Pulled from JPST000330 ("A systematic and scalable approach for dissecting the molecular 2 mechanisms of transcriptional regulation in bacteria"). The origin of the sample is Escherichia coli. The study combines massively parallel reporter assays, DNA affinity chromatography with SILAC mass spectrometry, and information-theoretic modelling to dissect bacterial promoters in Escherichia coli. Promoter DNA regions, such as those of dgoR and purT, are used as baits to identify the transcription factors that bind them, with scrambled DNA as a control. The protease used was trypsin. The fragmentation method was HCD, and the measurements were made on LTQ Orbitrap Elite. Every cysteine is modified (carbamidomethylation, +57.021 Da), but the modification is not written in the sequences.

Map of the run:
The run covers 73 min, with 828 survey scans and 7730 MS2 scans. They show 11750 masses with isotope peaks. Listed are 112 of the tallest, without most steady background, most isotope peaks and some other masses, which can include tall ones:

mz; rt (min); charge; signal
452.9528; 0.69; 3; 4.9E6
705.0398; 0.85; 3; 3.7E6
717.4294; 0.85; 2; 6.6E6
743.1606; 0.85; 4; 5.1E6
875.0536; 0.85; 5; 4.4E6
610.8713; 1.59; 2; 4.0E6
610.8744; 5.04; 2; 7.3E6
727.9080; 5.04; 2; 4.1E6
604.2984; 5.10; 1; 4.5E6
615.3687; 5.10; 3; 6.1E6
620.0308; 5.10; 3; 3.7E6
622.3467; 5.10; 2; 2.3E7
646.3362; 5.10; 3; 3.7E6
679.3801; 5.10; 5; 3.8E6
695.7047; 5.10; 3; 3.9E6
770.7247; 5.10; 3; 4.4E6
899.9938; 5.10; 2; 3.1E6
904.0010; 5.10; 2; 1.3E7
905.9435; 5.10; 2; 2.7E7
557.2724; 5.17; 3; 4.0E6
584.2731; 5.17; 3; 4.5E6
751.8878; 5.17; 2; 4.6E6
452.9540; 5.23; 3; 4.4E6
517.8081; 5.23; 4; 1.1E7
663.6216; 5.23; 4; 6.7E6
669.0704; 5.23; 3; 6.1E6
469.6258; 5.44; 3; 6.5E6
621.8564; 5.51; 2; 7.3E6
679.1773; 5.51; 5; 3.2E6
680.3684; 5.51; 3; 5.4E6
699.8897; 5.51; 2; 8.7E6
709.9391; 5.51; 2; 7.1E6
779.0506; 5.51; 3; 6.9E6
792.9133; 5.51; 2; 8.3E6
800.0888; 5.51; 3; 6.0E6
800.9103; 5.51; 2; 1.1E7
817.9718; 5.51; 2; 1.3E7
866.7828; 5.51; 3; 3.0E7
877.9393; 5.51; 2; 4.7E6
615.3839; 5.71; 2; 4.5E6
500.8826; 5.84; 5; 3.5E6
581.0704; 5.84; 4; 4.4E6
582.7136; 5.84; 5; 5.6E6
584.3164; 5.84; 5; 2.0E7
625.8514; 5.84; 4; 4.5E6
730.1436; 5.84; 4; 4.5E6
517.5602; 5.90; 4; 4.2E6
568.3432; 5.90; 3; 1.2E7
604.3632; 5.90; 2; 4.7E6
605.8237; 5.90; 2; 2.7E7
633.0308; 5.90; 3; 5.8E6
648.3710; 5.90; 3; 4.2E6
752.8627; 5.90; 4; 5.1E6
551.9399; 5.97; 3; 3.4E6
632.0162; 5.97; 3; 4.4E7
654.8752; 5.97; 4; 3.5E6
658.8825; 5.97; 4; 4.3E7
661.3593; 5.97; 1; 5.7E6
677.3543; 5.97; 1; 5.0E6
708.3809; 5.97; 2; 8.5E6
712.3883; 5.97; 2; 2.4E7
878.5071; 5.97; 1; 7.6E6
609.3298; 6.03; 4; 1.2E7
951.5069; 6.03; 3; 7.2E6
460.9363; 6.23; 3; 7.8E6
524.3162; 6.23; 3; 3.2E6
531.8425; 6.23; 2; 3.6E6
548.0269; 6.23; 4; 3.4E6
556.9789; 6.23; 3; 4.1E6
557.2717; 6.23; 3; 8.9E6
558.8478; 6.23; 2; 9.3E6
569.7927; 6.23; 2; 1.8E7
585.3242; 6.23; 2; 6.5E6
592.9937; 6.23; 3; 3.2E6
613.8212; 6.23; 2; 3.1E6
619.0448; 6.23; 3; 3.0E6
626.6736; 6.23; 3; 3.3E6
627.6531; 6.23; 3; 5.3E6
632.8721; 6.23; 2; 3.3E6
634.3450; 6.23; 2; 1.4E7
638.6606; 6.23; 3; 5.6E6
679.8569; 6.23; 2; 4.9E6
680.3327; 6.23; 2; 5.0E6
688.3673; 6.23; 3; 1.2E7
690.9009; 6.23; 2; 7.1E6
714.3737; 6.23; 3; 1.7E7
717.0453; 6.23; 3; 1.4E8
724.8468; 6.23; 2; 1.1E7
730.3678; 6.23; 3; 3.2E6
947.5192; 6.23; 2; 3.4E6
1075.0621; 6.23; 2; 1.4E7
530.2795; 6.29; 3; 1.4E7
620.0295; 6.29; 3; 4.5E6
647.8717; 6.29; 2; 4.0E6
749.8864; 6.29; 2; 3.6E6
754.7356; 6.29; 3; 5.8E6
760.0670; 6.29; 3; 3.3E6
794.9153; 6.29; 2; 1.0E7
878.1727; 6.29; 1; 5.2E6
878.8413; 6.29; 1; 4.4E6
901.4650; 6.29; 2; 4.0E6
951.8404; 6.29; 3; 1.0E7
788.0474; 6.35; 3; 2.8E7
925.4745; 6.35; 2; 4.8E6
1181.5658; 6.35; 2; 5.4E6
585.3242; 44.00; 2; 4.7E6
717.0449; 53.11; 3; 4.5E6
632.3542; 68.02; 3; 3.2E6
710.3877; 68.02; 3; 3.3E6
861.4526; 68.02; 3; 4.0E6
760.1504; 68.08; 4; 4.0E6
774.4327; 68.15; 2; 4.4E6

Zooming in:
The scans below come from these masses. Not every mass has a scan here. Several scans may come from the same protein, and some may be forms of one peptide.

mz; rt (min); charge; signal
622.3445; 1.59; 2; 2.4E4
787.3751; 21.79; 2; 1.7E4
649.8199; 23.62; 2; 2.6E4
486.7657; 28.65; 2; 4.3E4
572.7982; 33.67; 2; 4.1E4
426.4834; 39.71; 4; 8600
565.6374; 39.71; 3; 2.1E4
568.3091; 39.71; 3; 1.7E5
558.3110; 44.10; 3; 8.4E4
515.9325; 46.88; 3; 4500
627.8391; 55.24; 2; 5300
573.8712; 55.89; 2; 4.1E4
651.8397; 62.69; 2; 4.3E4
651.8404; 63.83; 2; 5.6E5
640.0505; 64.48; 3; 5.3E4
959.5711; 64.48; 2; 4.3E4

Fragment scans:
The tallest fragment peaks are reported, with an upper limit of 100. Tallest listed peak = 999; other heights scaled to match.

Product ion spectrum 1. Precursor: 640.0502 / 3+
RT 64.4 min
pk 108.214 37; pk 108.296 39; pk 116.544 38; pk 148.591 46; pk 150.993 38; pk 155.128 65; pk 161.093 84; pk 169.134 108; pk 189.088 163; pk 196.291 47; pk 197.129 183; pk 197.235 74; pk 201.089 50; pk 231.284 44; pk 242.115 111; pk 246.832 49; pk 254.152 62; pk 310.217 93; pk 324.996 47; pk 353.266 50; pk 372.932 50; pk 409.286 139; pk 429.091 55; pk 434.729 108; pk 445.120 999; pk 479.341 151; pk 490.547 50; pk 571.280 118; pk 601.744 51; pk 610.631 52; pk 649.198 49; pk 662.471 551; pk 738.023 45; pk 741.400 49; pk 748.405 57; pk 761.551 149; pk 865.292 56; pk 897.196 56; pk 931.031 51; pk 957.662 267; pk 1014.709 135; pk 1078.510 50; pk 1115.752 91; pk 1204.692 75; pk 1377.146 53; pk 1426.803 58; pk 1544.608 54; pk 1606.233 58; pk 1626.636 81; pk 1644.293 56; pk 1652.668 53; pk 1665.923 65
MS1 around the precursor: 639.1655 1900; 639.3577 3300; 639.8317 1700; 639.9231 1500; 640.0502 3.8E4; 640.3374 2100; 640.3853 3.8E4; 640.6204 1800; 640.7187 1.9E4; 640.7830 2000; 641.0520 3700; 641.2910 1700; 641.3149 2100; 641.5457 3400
Annotated peaks:
155.128,y1
353.266,y3
662.471,y6
761.551,y7
957.662,y9
479.341,y9 2+
1115.752,y11
189.088,b2
242.115,b3-H2O
571.280,b6-H2O
161.093,a2
254.152,internal GPV
310.217,internal PVI
409.286,internal VPVI
Peptide call: TSAESILTTGPVVPVIVVK(+8) (90%)
Protein: KHG/KDPG aldolase (eda, P0A957)

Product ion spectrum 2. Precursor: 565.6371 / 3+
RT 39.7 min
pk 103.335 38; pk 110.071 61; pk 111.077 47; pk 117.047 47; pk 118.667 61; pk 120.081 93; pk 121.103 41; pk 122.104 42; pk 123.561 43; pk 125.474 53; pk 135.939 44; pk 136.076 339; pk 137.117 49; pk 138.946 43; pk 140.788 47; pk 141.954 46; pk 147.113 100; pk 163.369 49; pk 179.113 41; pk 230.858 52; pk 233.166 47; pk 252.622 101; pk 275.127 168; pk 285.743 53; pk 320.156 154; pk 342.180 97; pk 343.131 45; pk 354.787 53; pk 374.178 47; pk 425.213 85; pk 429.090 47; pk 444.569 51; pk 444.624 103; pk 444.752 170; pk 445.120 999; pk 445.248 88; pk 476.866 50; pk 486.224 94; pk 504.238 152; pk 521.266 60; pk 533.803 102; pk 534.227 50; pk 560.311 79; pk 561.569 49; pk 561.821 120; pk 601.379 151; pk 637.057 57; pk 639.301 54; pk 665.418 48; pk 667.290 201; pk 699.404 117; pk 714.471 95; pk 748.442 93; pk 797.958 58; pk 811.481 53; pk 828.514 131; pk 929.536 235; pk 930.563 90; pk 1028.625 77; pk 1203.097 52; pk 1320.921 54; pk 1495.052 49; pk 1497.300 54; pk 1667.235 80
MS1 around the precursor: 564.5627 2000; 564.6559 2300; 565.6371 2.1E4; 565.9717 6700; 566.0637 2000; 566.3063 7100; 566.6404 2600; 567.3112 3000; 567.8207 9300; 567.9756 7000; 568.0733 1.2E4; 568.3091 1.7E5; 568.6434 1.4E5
Annotated peaks:
147.113,y1
601.379,y5
714.471,y6
828.514,y7
929.536,y8
1028.625,y9
275.127,b2
504.238,b4
252.622,b4 2+
667.290,b5
811.481,y7-NH3
486.224,b4-H2O
425.213,b7-H2O 2+
639.301,a5
342.180,internal NLN
110.071,immonium H
136.076,immonium Y
Peptide call: HHQTYVTNLNNLIK (90%)
Protein: Superoxide dismutase [Fe] (sodB, P0AGD5)

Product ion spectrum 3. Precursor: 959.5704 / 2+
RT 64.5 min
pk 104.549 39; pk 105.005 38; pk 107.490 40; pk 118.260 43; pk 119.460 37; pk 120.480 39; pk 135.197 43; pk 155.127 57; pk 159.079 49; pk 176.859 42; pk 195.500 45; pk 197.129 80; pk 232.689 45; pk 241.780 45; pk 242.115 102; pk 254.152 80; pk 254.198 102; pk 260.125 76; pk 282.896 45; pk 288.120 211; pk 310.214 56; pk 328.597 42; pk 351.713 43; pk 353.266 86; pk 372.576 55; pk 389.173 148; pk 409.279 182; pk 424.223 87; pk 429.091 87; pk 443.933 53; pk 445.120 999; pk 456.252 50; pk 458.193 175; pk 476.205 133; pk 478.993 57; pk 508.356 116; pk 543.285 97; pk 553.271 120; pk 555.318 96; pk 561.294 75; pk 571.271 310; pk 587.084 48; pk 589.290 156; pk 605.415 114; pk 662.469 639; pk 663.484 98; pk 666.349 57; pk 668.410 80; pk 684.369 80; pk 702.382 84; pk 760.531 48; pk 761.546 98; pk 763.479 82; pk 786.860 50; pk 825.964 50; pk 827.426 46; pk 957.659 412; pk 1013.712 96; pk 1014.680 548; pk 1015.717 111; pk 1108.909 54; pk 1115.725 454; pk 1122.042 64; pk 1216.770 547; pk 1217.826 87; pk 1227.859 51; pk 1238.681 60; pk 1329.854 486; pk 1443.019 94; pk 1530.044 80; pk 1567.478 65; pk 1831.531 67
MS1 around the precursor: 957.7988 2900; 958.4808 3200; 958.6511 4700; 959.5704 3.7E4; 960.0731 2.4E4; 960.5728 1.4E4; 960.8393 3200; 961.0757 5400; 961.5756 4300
The same neutral mass as scan 1, in a different charge state and at about the same time. The peaks in common include that scan's y1, y3, y6, y7 and y9.
Annotated peaks:
155.127,y1
254.198,y2
353.266,y3
662.469,y6
761.546,y7
957.659,y9
1014.680,y10
1115.725,y11
1216.770,y12
1329.854,y13
260.125,b3
389.173,b4
476.205,b5
589.290,b6
242.115,b3-H2O
458.193,b5-H2O
571.271,b6-H2O
684.369,b7-H2O
1238.681,b13-H2O
561.294,a6
197.129,internal PV
254.152,internal GPV
288.120,internal SAE
310.214,internal PVI
409.279,internal VPVI
Peptide call: TSAESILTTGPVVPVIVVK(+8) (99%)
Protein: KHG/KDPG aldolase (eda, P0A957)

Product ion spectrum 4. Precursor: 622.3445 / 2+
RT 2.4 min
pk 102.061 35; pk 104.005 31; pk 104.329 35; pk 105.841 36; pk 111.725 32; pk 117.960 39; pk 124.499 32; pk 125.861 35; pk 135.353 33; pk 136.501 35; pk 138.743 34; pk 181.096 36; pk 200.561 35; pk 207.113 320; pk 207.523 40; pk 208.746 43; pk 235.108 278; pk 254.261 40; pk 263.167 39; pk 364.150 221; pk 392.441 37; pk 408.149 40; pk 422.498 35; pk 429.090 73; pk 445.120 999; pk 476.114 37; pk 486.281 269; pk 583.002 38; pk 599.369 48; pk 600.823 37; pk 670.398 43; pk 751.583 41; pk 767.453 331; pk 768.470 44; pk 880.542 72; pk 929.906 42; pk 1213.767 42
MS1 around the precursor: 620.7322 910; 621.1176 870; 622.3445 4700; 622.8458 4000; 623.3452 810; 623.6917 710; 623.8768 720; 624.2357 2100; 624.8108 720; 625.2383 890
Annotated peaks:
486.281,y4
599.369,y5
670.398,y6
767.453,y7
880.542,y8
235.108,b2
364.150,b3
207.113,a2
Peptide call: SFELPALPYAK(+8) (99%)
Protein: Superoxide dismutase [Fe] (sodB, P0AGD5)

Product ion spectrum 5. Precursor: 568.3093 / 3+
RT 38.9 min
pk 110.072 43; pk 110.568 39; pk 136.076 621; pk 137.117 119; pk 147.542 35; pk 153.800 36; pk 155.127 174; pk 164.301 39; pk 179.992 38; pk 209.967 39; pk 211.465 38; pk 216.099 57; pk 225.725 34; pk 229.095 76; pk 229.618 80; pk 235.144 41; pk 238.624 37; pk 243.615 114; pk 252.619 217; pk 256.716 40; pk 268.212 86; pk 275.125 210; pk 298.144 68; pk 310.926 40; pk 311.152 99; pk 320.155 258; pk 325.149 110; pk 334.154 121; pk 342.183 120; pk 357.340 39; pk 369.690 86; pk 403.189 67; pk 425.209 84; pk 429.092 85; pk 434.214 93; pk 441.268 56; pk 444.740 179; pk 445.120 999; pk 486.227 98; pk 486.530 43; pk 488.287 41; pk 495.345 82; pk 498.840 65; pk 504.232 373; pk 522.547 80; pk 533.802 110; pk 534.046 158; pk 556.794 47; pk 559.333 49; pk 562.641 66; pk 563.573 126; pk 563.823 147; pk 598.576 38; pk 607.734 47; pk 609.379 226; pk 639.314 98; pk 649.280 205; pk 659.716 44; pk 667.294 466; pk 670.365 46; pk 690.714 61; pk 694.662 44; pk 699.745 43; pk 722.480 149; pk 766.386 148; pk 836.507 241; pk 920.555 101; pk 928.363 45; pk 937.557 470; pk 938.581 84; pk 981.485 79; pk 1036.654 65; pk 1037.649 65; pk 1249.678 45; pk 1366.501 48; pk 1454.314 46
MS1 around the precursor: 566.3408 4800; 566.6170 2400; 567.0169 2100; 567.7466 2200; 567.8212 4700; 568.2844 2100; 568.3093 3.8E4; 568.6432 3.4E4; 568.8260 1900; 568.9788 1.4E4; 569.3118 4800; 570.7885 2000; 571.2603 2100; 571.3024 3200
Compared with scan 2, the neutral mass is about 8.02 Da heavier. Shared peaks include that scan's b2, b4, b4 2+ and b5. Shifted by that mass: that scan's y1 to 155.127, y8 to 937.557.
Annotated peaks:
155.127,y1
268.212,y2
495.345,y4
609.379,y5
836.507,y7
937.557,y8
275.125,b2
403.189,b3
504.232,b4
252.619,b4 2+
667.294,b5
334.154,b5 2+
434.214,b7 2+
137.117,y1-H2O
486.227,b4-H2O
243.615,b4-H2O 2+
649.280,b5-H2O
325.149,b5-H2O 2+
425.209,b7-H2O 2+
766.386,b13-NH3 2+
216.099,internal TN
229.095,internal NN
110.072,immonium H
136.076,immonium Y
Peptide call: HHQTYVTNLNNLIK(+8) (99%)
Protein: Superoxide dismutase [Fe] (sodB, P0AGD5)

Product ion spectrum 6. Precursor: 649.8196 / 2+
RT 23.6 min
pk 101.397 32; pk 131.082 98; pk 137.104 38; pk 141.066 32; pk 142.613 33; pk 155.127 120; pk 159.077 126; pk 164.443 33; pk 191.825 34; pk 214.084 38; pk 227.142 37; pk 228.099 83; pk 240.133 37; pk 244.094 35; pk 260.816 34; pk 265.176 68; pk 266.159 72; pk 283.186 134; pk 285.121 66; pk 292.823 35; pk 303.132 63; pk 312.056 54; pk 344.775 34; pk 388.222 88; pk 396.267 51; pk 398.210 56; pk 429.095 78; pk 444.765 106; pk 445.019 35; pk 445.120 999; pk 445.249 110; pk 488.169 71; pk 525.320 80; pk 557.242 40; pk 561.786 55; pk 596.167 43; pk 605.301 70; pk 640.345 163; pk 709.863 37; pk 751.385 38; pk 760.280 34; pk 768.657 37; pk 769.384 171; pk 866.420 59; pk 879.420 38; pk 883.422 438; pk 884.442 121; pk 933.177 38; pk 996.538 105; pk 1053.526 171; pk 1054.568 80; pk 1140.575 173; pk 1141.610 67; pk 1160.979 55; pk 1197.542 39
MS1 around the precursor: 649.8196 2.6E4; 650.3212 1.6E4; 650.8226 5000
Annotated peaks:
155.127,y1
283.186,y2
396.267,y3
525.320,y4
640.345,y5
769.384,y6
883.422,y7
1053.526,y9
1140.575,y10
159.077,b2
303.132,b4
265.176,y2-H2O
266.159,y2-NH3
751.385,y6-H2O
561.786,y10-H2O 2+
605.301,y11-H2O 2+
141.066,b2-H2O
228.099,b3-H2O
285.121,b4-H2O
398.210,b5-H2O
131.082,a2
244.094,internal NE
Peptide call: ASSGLNEDEIQK(+8) (99%)
Protein: Chaperone protein DnaK (dnaK, P0A6Z0)

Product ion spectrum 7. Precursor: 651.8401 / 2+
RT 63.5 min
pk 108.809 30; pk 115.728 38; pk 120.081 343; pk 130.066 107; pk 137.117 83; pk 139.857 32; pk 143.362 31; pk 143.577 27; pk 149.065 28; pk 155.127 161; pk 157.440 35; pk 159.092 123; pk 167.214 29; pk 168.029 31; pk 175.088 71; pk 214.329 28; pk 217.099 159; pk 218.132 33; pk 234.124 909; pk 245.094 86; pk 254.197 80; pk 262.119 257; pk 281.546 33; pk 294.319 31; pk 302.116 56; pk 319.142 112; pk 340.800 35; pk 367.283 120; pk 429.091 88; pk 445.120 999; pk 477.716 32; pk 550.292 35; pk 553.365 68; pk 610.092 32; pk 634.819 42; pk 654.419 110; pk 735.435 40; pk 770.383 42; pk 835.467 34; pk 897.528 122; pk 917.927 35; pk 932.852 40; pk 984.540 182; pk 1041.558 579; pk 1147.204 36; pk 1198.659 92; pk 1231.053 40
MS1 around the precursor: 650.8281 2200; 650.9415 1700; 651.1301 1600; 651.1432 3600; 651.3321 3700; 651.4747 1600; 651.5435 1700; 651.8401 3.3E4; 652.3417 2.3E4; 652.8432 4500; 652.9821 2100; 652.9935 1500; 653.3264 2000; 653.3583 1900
Annotated peaks:
155.127,y1
254.197,y2
367.283,y3
553.365,y4
654.419,y5
984.540,y8
1041.558,y9
262.119,b2
319.142,b3
137.117,y1-H2O
245.094,b2-NH3
302.116,b3-NH3
234.124,a2
120.081,immonium F
159.092,immonium W
Peptide call: NFGSGWTWLVK(+8) (99%)
Protein: Superoxide dismutase [Fe] (sodB, P0AGD5)

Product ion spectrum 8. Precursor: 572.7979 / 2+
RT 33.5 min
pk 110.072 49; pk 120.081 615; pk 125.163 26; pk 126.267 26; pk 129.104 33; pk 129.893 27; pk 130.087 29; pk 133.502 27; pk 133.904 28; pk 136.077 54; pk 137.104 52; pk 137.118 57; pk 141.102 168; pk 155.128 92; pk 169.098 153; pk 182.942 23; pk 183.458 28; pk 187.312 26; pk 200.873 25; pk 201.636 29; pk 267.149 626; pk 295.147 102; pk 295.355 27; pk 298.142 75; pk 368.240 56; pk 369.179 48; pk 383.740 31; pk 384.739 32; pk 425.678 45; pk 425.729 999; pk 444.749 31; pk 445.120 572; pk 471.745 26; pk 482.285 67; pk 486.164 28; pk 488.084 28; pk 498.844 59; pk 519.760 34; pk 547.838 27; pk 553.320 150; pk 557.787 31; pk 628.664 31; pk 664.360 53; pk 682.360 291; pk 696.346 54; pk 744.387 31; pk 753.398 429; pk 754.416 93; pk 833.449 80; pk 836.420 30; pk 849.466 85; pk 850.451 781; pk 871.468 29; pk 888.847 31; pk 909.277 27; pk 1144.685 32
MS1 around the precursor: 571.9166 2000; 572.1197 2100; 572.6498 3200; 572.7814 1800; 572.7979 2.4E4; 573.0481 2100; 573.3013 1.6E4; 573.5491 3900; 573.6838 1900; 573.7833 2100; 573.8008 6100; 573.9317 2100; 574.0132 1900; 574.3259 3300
Annotated peaks:
155.128,y1
368.240,y4
482.285,y5
553.320,y6
682.360,y7
753.398,y8
850.451,y9
425.729,y9 2+
295.147,b2
137.118,y1-H2O
664.360,y7-H2O
267.149,a2
141.102,internal PA-CO
169.098,internal PA
298.142,internal PAE
369.179,internal PAEA
120.081,immonium F
Peptide call: FFPAEANGGVK(+8) (99%)
Protein: KHG/KDPG aldolase (eda, P0A957)

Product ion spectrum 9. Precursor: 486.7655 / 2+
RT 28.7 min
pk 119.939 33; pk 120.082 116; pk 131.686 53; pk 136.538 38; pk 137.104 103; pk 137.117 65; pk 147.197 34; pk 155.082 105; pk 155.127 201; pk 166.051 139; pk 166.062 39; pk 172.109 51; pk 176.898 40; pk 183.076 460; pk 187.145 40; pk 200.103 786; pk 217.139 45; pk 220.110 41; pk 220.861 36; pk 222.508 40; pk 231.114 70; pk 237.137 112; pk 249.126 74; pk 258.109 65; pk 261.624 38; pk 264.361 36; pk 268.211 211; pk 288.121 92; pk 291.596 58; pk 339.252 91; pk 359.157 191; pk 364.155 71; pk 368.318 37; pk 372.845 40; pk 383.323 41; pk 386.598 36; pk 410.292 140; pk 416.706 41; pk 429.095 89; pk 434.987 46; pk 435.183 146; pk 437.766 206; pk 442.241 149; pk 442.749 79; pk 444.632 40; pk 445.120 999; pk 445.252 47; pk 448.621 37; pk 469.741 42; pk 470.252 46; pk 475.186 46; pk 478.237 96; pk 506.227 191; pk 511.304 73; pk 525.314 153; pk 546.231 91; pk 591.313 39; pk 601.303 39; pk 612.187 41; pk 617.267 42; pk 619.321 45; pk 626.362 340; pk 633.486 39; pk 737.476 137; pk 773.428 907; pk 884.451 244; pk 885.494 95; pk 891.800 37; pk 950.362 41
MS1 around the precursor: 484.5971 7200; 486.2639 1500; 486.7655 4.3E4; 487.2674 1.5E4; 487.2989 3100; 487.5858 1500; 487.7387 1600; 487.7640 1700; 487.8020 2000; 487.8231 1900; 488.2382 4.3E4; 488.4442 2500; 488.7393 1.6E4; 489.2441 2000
Annotated peaks:
155.127,y1
268.211,y2
339.252,y3
410.292,y4
525.314,y5
626.362,y6
773.428,y7
200.103,b2
137.117,y1-H2O
884.451,y8-NH3
442.241,y8-H2O 2+
183.076,b2-NH3
617.267,b6-NH3
172.109,a2
231.114,internal FT-H2O
249.126,internal FT
258.109,internal DAA
288.121,internal TDA
359.157,internal TDAA
120.082,immonium F
Peptide call: AQFTDAAIK(+8) (99%)
Protein: Superoxide dismutase [Fe] (sodB, P0AGD5)

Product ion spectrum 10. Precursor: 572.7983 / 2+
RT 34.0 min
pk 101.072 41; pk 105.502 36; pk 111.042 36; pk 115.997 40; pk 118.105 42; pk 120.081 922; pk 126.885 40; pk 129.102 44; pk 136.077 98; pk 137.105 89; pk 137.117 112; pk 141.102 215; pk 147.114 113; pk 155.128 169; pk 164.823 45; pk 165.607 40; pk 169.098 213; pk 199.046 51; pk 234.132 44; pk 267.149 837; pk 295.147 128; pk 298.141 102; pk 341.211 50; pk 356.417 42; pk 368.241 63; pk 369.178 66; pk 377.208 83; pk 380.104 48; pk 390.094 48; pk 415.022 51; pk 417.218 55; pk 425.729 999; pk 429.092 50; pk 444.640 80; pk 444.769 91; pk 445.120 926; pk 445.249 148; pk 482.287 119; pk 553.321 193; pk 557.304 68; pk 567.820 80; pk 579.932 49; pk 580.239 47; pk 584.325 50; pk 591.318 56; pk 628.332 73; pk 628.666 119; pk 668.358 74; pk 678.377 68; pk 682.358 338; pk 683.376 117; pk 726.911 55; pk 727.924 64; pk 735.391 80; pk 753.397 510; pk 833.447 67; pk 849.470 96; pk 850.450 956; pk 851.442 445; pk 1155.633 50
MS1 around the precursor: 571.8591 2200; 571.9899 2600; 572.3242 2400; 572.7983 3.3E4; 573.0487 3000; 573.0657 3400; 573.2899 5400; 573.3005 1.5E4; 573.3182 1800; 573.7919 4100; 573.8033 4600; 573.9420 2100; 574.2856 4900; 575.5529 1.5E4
The same precursor as scan 8 and at about the same time. Recurring here: scan 8's y1, y4, y5, y6, y7, y8, y9 and y9 2+.
Annotated peaks:
155.128,y1
368.241,y4
482.287,y5
553.321,y6
682.358,y7
753.397,y8
377.208,y8 2+
850.450,y9
425.729,y9 2+
295.147,b2
137.117,y1-H2O
735.391,y8-H2O
417.218,y9-NH3 2+
267.149,a2
141.102,internal PA-CO
169.098,internal PA
298.141,internal PAE
369.178,internal PAEA
120.081,immonium F
Peptide call: FFPAEANGGVK(+8) (99%)
Protein: KHG/KDPG aldolase (eda, P0A957)

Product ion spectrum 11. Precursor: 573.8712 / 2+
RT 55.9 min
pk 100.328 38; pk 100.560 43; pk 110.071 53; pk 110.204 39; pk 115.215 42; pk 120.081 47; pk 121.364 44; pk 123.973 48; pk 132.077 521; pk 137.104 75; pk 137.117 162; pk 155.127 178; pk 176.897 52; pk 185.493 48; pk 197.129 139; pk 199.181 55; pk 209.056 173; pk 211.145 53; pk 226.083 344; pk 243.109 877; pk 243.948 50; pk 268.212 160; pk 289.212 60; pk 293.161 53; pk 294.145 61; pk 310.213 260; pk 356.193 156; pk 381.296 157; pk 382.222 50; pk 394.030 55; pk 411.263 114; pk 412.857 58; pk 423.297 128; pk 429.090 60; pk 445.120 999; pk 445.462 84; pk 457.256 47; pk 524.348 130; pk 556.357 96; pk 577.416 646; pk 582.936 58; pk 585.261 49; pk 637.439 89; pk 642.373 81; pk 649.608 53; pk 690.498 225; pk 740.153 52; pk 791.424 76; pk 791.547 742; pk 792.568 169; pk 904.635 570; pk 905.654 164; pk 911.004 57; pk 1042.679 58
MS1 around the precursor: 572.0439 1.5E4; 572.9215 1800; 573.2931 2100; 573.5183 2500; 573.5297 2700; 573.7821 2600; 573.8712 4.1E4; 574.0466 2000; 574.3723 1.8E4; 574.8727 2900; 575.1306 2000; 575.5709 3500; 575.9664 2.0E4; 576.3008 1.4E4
Annotated peaks:
155.127,y1
268.212,y2
381.296,y3
577.416,y5
289.212,y5 2+
690.498,y6
791.547,y7
904.635,y8
243.109,b2
356.193,b3
137.117,y1-H2O
226.083,b2-NH3
197.129,internal PV
211.145,internal LP
310.213,internal LPV
411.263,internal TLPV
423.297,internal LPVI
Peptide call: NQITLPVILK(+8) (99%)
Protein: Hydroxyacylglutathione hydrolase (gloB, P0AC85)

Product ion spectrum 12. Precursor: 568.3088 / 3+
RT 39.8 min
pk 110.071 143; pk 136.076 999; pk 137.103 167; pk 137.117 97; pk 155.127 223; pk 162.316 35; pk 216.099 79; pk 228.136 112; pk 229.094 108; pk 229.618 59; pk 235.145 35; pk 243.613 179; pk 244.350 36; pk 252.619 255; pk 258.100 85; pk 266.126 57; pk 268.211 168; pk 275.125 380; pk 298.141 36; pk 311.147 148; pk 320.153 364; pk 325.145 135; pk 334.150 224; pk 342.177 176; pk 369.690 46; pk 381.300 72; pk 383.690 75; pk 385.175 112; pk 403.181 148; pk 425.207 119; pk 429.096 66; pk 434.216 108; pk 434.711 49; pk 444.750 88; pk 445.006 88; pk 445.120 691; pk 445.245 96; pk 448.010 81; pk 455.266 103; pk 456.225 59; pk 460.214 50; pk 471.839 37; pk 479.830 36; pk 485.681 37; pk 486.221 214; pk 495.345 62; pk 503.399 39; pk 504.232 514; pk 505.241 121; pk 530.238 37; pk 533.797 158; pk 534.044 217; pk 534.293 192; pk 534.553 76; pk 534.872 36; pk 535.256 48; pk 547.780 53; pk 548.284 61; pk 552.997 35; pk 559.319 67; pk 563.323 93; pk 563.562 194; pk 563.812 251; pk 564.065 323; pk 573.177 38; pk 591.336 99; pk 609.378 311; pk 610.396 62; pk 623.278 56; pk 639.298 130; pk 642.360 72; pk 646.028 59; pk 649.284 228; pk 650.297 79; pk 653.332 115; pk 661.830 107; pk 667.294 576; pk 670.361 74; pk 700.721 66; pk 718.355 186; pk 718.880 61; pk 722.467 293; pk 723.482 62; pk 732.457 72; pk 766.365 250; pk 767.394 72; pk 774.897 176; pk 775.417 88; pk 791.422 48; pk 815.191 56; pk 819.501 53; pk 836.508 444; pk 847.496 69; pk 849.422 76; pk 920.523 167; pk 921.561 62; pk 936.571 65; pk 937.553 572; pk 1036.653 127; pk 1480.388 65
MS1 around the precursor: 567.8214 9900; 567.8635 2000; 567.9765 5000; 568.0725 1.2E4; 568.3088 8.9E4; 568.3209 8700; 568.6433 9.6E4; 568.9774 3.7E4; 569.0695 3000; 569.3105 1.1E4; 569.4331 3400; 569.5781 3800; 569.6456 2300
The same precursor as scan 5. The peaks in common include that scan's b5 2+, b7 2+, y1, y2, y4, y5, y7 and y8.
Annotated peaks:
155.127,y1
268.211,y2
381.300,y3
495.345,y4
609.378,y5
722.467,y6
836.508,y7
937.553,y8
275.125,b2
403.181,b3
504.232,b4
252.619,b4 2+
667.294,b5
334.150,b5 2+
766.365,b6
383.690,b6 2+
434.216,b7 2+
547.780,b9 2+
718.355,b12 2+
774.897,b13 2+
137.117,y1-H2O
920.523,y8-NH3
591.336,y10-H2O 2+
642.360,y11-NH3 2+
385.175,b3-H2O
486.221,b4-H2O
243.613,b4-H2O 2+
649.284,b5-H2O
325.145,b5-H2O 2+
425.207,b7-H2O 2+
639.298,a5
216.099,internal TN
228.136,internal NL
229.094,internal NN
266.126,internal HQ
342.177,internal NLN
530.238,internal HQTY
110.071,immonium H
136.076,immonium Y
548.284,b9 2+ iso1
Peptide call: HHQTYVTNLNNLIK(+8) (99%)
Protein: Superoxide dismutase [Fe] (sodB, P0AGD5)

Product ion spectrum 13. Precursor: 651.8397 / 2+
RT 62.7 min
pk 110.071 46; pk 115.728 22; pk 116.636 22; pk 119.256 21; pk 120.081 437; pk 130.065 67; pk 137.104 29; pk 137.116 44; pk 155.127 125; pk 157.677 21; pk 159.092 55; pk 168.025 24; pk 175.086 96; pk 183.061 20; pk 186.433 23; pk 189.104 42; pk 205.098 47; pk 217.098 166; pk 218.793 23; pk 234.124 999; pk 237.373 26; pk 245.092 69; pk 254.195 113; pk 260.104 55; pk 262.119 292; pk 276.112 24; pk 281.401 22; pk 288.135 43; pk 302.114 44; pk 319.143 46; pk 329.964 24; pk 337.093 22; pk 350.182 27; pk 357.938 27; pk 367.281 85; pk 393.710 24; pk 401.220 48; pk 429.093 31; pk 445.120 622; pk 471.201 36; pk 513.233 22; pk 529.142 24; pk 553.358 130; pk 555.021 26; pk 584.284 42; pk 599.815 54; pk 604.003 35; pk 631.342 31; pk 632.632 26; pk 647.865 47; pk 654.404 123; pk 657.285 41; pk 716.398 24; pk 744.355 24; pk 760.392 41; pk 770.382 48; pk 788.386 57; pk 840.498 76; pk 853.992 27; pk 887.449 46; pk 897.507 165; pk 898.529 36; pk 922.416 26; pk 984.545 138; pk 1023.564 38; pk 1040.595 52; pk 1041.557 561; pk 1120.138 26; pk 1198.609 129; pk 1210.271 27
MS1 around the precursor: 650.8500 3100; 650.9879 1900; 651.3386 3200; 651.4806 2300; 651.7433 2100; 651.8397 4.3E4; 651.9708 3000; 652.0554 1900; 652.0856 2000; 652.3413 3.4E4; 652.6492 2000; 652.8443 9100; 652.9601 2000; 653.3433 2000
Same precursor as scan 7. Shared peaks include scan 7's b3, y1, y2, y3, y4, y5, y8 and y9.
Annotated peaks:
155.127,y1
254.195,y2
367.281,y3
553.358,y4
654.404,y5
840.498,y6
897.507,y7
984.545,y8
1041.557,y9
262.119,b2
319.143,b3
137.116,y1-H2O
1023.564,y9-H2O
245.092,b2-NH3
302.114,b3-NH3
234.124,a2
205.098,internal FG
288.135,internal WT
401.220,internal TWL
120.081,immonium F
159.092,immonium W
Peptide call: NFGSGWTWLVK(+8) (99%)
Protein: Superoxide dismutase [Fe] (sodB, P0AGD5)

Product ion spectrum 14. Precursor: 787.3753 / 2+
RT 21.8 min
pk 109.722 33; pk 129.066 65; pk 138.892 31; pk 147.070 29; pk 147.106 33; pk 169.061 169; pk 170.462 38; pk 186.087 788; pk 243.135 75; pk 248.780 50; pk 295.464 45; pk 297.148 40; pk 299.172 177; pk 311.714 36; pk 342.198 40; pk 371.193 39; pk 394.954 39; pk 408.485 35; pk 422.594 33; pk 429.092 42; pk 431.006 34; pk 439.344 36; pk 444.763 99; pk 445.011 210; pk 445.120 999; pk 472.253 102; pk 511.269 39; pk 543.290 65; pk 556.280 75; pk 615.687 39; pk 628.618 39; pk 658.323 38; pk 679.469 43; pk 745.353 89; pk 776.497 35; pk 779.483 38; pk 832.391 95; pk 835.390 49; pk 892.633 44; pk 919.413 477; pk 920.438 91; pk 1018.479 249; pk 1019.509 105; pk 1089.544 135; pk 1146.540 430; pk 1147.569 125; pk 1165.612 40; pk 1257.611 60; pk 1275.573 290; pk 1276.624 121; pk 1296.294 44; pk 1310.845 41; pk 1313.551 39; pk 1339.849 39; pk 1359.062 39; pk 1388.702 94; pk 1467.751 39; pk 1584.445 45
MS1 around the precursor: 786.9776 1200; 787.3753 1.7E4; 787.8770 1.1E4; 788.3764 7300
Annotated peaks:
472.253,y4
543.290,y5
658.323,y6
745.353,y7
832.391,y8
919.413,y9
1018.479,y10
1146.540,y12
1275.573,y13
186.087,b2
299.172,b3
556.280,b6
169.061,b2-NH3
129.066,internal GA
243.135,internal IE
371.193,internal QIE
Peptide call: GQIEGAVSSSDASTEK(+8) (99%)
Protein: Ribose-5-phosphate isomerase A (rpiA, P0A7Z2)

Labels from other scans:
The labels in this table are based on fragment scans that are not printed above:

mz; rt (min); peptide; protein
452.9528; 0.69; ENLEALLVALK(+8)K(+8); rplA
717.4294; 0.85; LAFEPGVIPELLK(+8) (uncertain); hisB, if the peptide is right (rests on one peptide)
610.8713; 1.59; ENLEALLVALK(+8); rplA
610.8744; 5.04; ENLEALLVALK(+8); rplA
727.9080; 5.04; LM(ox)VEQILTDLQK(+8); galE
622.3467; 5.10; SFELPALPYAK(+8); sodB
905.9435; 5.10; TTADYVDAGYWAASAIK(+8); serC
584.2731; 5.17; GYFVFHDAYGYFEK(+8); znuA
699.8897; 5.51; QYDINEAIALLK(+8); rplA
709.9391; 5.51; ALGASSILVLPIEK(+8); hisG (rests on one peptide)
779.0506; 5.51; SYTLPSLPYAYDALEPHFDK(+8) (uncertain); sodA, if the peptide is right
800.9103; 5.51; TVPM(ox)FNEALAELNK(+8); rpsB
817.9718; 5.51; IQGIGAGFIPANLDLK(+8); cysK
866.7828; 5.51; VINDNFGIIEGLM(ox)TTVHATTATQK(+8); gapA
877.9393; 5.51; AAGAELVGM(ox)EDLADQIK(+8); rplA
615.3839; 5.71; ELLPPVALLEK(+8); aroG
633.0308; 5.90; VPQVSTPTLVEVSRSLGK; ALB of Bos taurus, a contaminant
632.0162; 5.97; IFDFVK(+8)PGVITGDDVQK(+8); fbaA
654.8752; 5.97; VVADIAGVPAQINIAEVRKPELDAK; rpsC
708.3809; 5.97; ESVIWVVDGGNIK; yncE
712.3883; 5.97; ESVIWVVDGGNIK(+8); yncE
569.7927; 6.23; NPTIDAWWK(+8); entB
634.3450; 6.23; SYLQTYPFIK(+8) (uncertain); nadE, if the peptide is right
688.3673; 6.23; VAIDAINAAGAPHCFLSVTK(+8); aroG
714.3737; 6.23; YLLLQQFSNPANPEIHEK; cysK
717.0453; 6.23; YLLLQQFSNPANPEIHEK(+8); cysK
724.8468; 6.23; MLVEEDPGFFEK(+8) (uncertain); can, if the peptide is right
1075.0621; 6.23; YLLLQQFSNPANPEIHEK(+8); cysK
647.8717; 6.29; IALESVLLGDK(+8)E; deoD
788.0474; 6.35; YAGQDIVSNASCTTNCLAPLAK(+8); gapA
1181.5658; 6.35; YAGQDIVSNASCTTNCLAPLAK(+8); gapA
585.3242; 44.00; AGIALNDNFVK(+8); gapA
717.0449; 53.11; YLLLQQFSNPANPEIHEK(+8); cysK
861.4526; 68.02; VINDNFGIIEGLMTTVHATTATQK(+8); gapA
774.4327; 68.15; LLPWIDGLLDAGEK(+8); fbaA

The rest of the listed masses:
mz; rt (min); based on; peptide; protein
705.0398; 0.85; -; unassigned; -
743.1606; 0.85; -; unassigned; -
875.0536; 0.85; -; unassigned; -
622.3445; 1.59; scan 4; SFELPALPYAK(+8); sodB
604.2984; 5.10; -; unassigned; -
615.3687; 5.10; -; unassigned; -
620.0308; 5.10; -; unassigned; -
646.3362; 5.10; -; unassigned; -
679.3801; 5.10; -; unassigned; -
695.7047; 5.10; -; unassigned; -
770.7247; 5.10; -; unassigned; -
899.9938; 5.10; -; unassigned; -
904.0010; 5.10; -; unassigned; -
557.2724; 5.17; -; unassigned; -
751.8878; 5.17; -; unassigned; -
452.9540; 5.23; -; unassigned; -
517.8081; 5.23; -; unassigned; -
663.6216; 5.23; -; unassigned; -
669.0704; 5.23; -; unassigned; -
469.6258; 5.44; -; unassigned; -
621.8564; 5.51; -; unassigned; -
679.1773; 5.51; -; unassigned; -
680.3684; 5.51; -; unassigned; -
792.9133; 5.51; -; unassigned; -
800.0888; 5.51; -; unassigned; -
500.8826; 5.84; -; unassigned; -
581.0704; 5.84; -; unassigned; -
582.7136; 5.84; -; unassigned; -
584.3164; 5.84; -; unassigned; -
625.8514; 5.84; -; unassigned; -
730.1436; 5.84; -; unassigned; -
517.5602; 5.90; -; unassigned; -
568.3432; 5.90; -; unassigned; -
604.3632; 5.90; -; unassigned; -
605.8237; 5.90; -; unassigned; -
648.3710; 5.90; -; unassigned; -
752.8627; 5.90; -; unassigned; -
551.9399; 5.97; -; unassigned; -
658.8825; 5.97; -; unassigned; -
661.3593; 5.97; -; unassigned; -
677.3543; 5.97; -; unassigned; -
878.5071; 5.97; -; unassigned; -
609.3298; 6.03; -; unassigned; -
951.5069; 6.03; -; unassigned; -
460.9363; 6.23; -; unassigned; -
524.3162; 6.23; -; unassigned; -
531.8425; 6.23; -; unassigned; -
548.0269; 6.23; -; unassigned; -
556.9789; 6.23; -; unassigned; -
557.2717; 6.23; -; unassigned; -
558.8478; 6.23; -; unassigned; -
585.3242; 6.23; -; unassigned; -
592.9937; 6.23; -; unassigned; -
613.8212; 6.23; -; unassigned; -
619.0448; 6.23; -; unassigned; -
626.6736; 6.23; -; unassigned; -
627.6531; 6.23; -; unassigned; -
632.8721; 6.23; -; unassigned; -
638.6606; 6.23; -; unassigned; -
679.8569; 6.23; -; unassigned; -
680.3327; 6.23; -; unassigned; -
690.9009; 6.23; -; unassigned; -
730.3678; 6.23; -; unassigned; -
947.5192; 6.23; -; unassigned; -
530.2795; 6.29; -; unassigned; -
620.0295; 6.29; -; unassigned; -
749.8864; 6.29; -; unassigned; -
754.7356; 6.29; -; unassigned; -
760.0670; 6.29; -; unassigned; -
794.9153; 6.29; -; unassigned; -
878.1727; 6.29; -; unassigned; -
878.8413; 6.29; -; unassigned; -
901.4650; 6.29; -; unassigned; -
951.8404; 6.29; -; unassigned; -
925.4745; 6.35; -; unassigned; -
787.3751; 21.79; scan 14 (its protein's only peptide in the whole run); GQIEGAVSSSDASTEK(+8); rpiA (rests on one peptide)
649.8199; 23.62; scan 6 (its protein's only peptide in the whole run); ASSGLNEDEIQK(+8); dnaK (rests on one peptide)
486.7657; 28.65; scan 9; AQFTDAAIK(+8); sodB
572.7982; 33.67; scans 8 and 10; FFPAEANGGVK(+8); eda
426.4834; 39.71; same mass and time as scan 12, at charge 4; HHQTYVTNLNNLIK(+8); sodB
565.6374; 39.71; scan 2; HHQTYVTNLNNLIK; sodB
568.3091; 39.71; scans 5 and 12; HHQTYVTNLNNLIK(+8); sodB
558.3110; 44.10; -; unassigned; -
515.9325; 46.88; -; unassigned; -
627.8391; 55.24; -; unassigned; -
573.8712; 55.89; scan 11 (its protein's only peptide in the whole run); NQITLPVILK(+8); gloB (rests on one peptide)
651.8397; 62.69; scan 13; NFGSGWTWLVK(+8); sodB
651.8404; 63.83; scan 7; NFGSGWTWLVK(+8); sodB
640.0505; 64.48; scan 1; TSAESILTTGPVVPVIVVK(+8); eda
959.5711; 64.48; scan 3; TSAESILTTGPVVPVIVVK(+8); eda
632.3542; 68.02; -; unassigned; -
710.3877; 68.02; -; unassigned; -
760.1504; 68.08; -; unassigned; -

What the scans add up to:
- Scans 1, 3, 8 and 10: 2 peptides of KHG/KDPG aldolase (eda, P0A957). These scans cover residues 6-24 and 134-144 of its 213 residues.
- Scans 2, 4, 5, 7, 9, 12 and 13: 4 peptides of Superoxide dismutase [Fe] (sodB, P0AGD5). These scans cover residues 2-12, 31-44 and 109-128 of its 193 residues.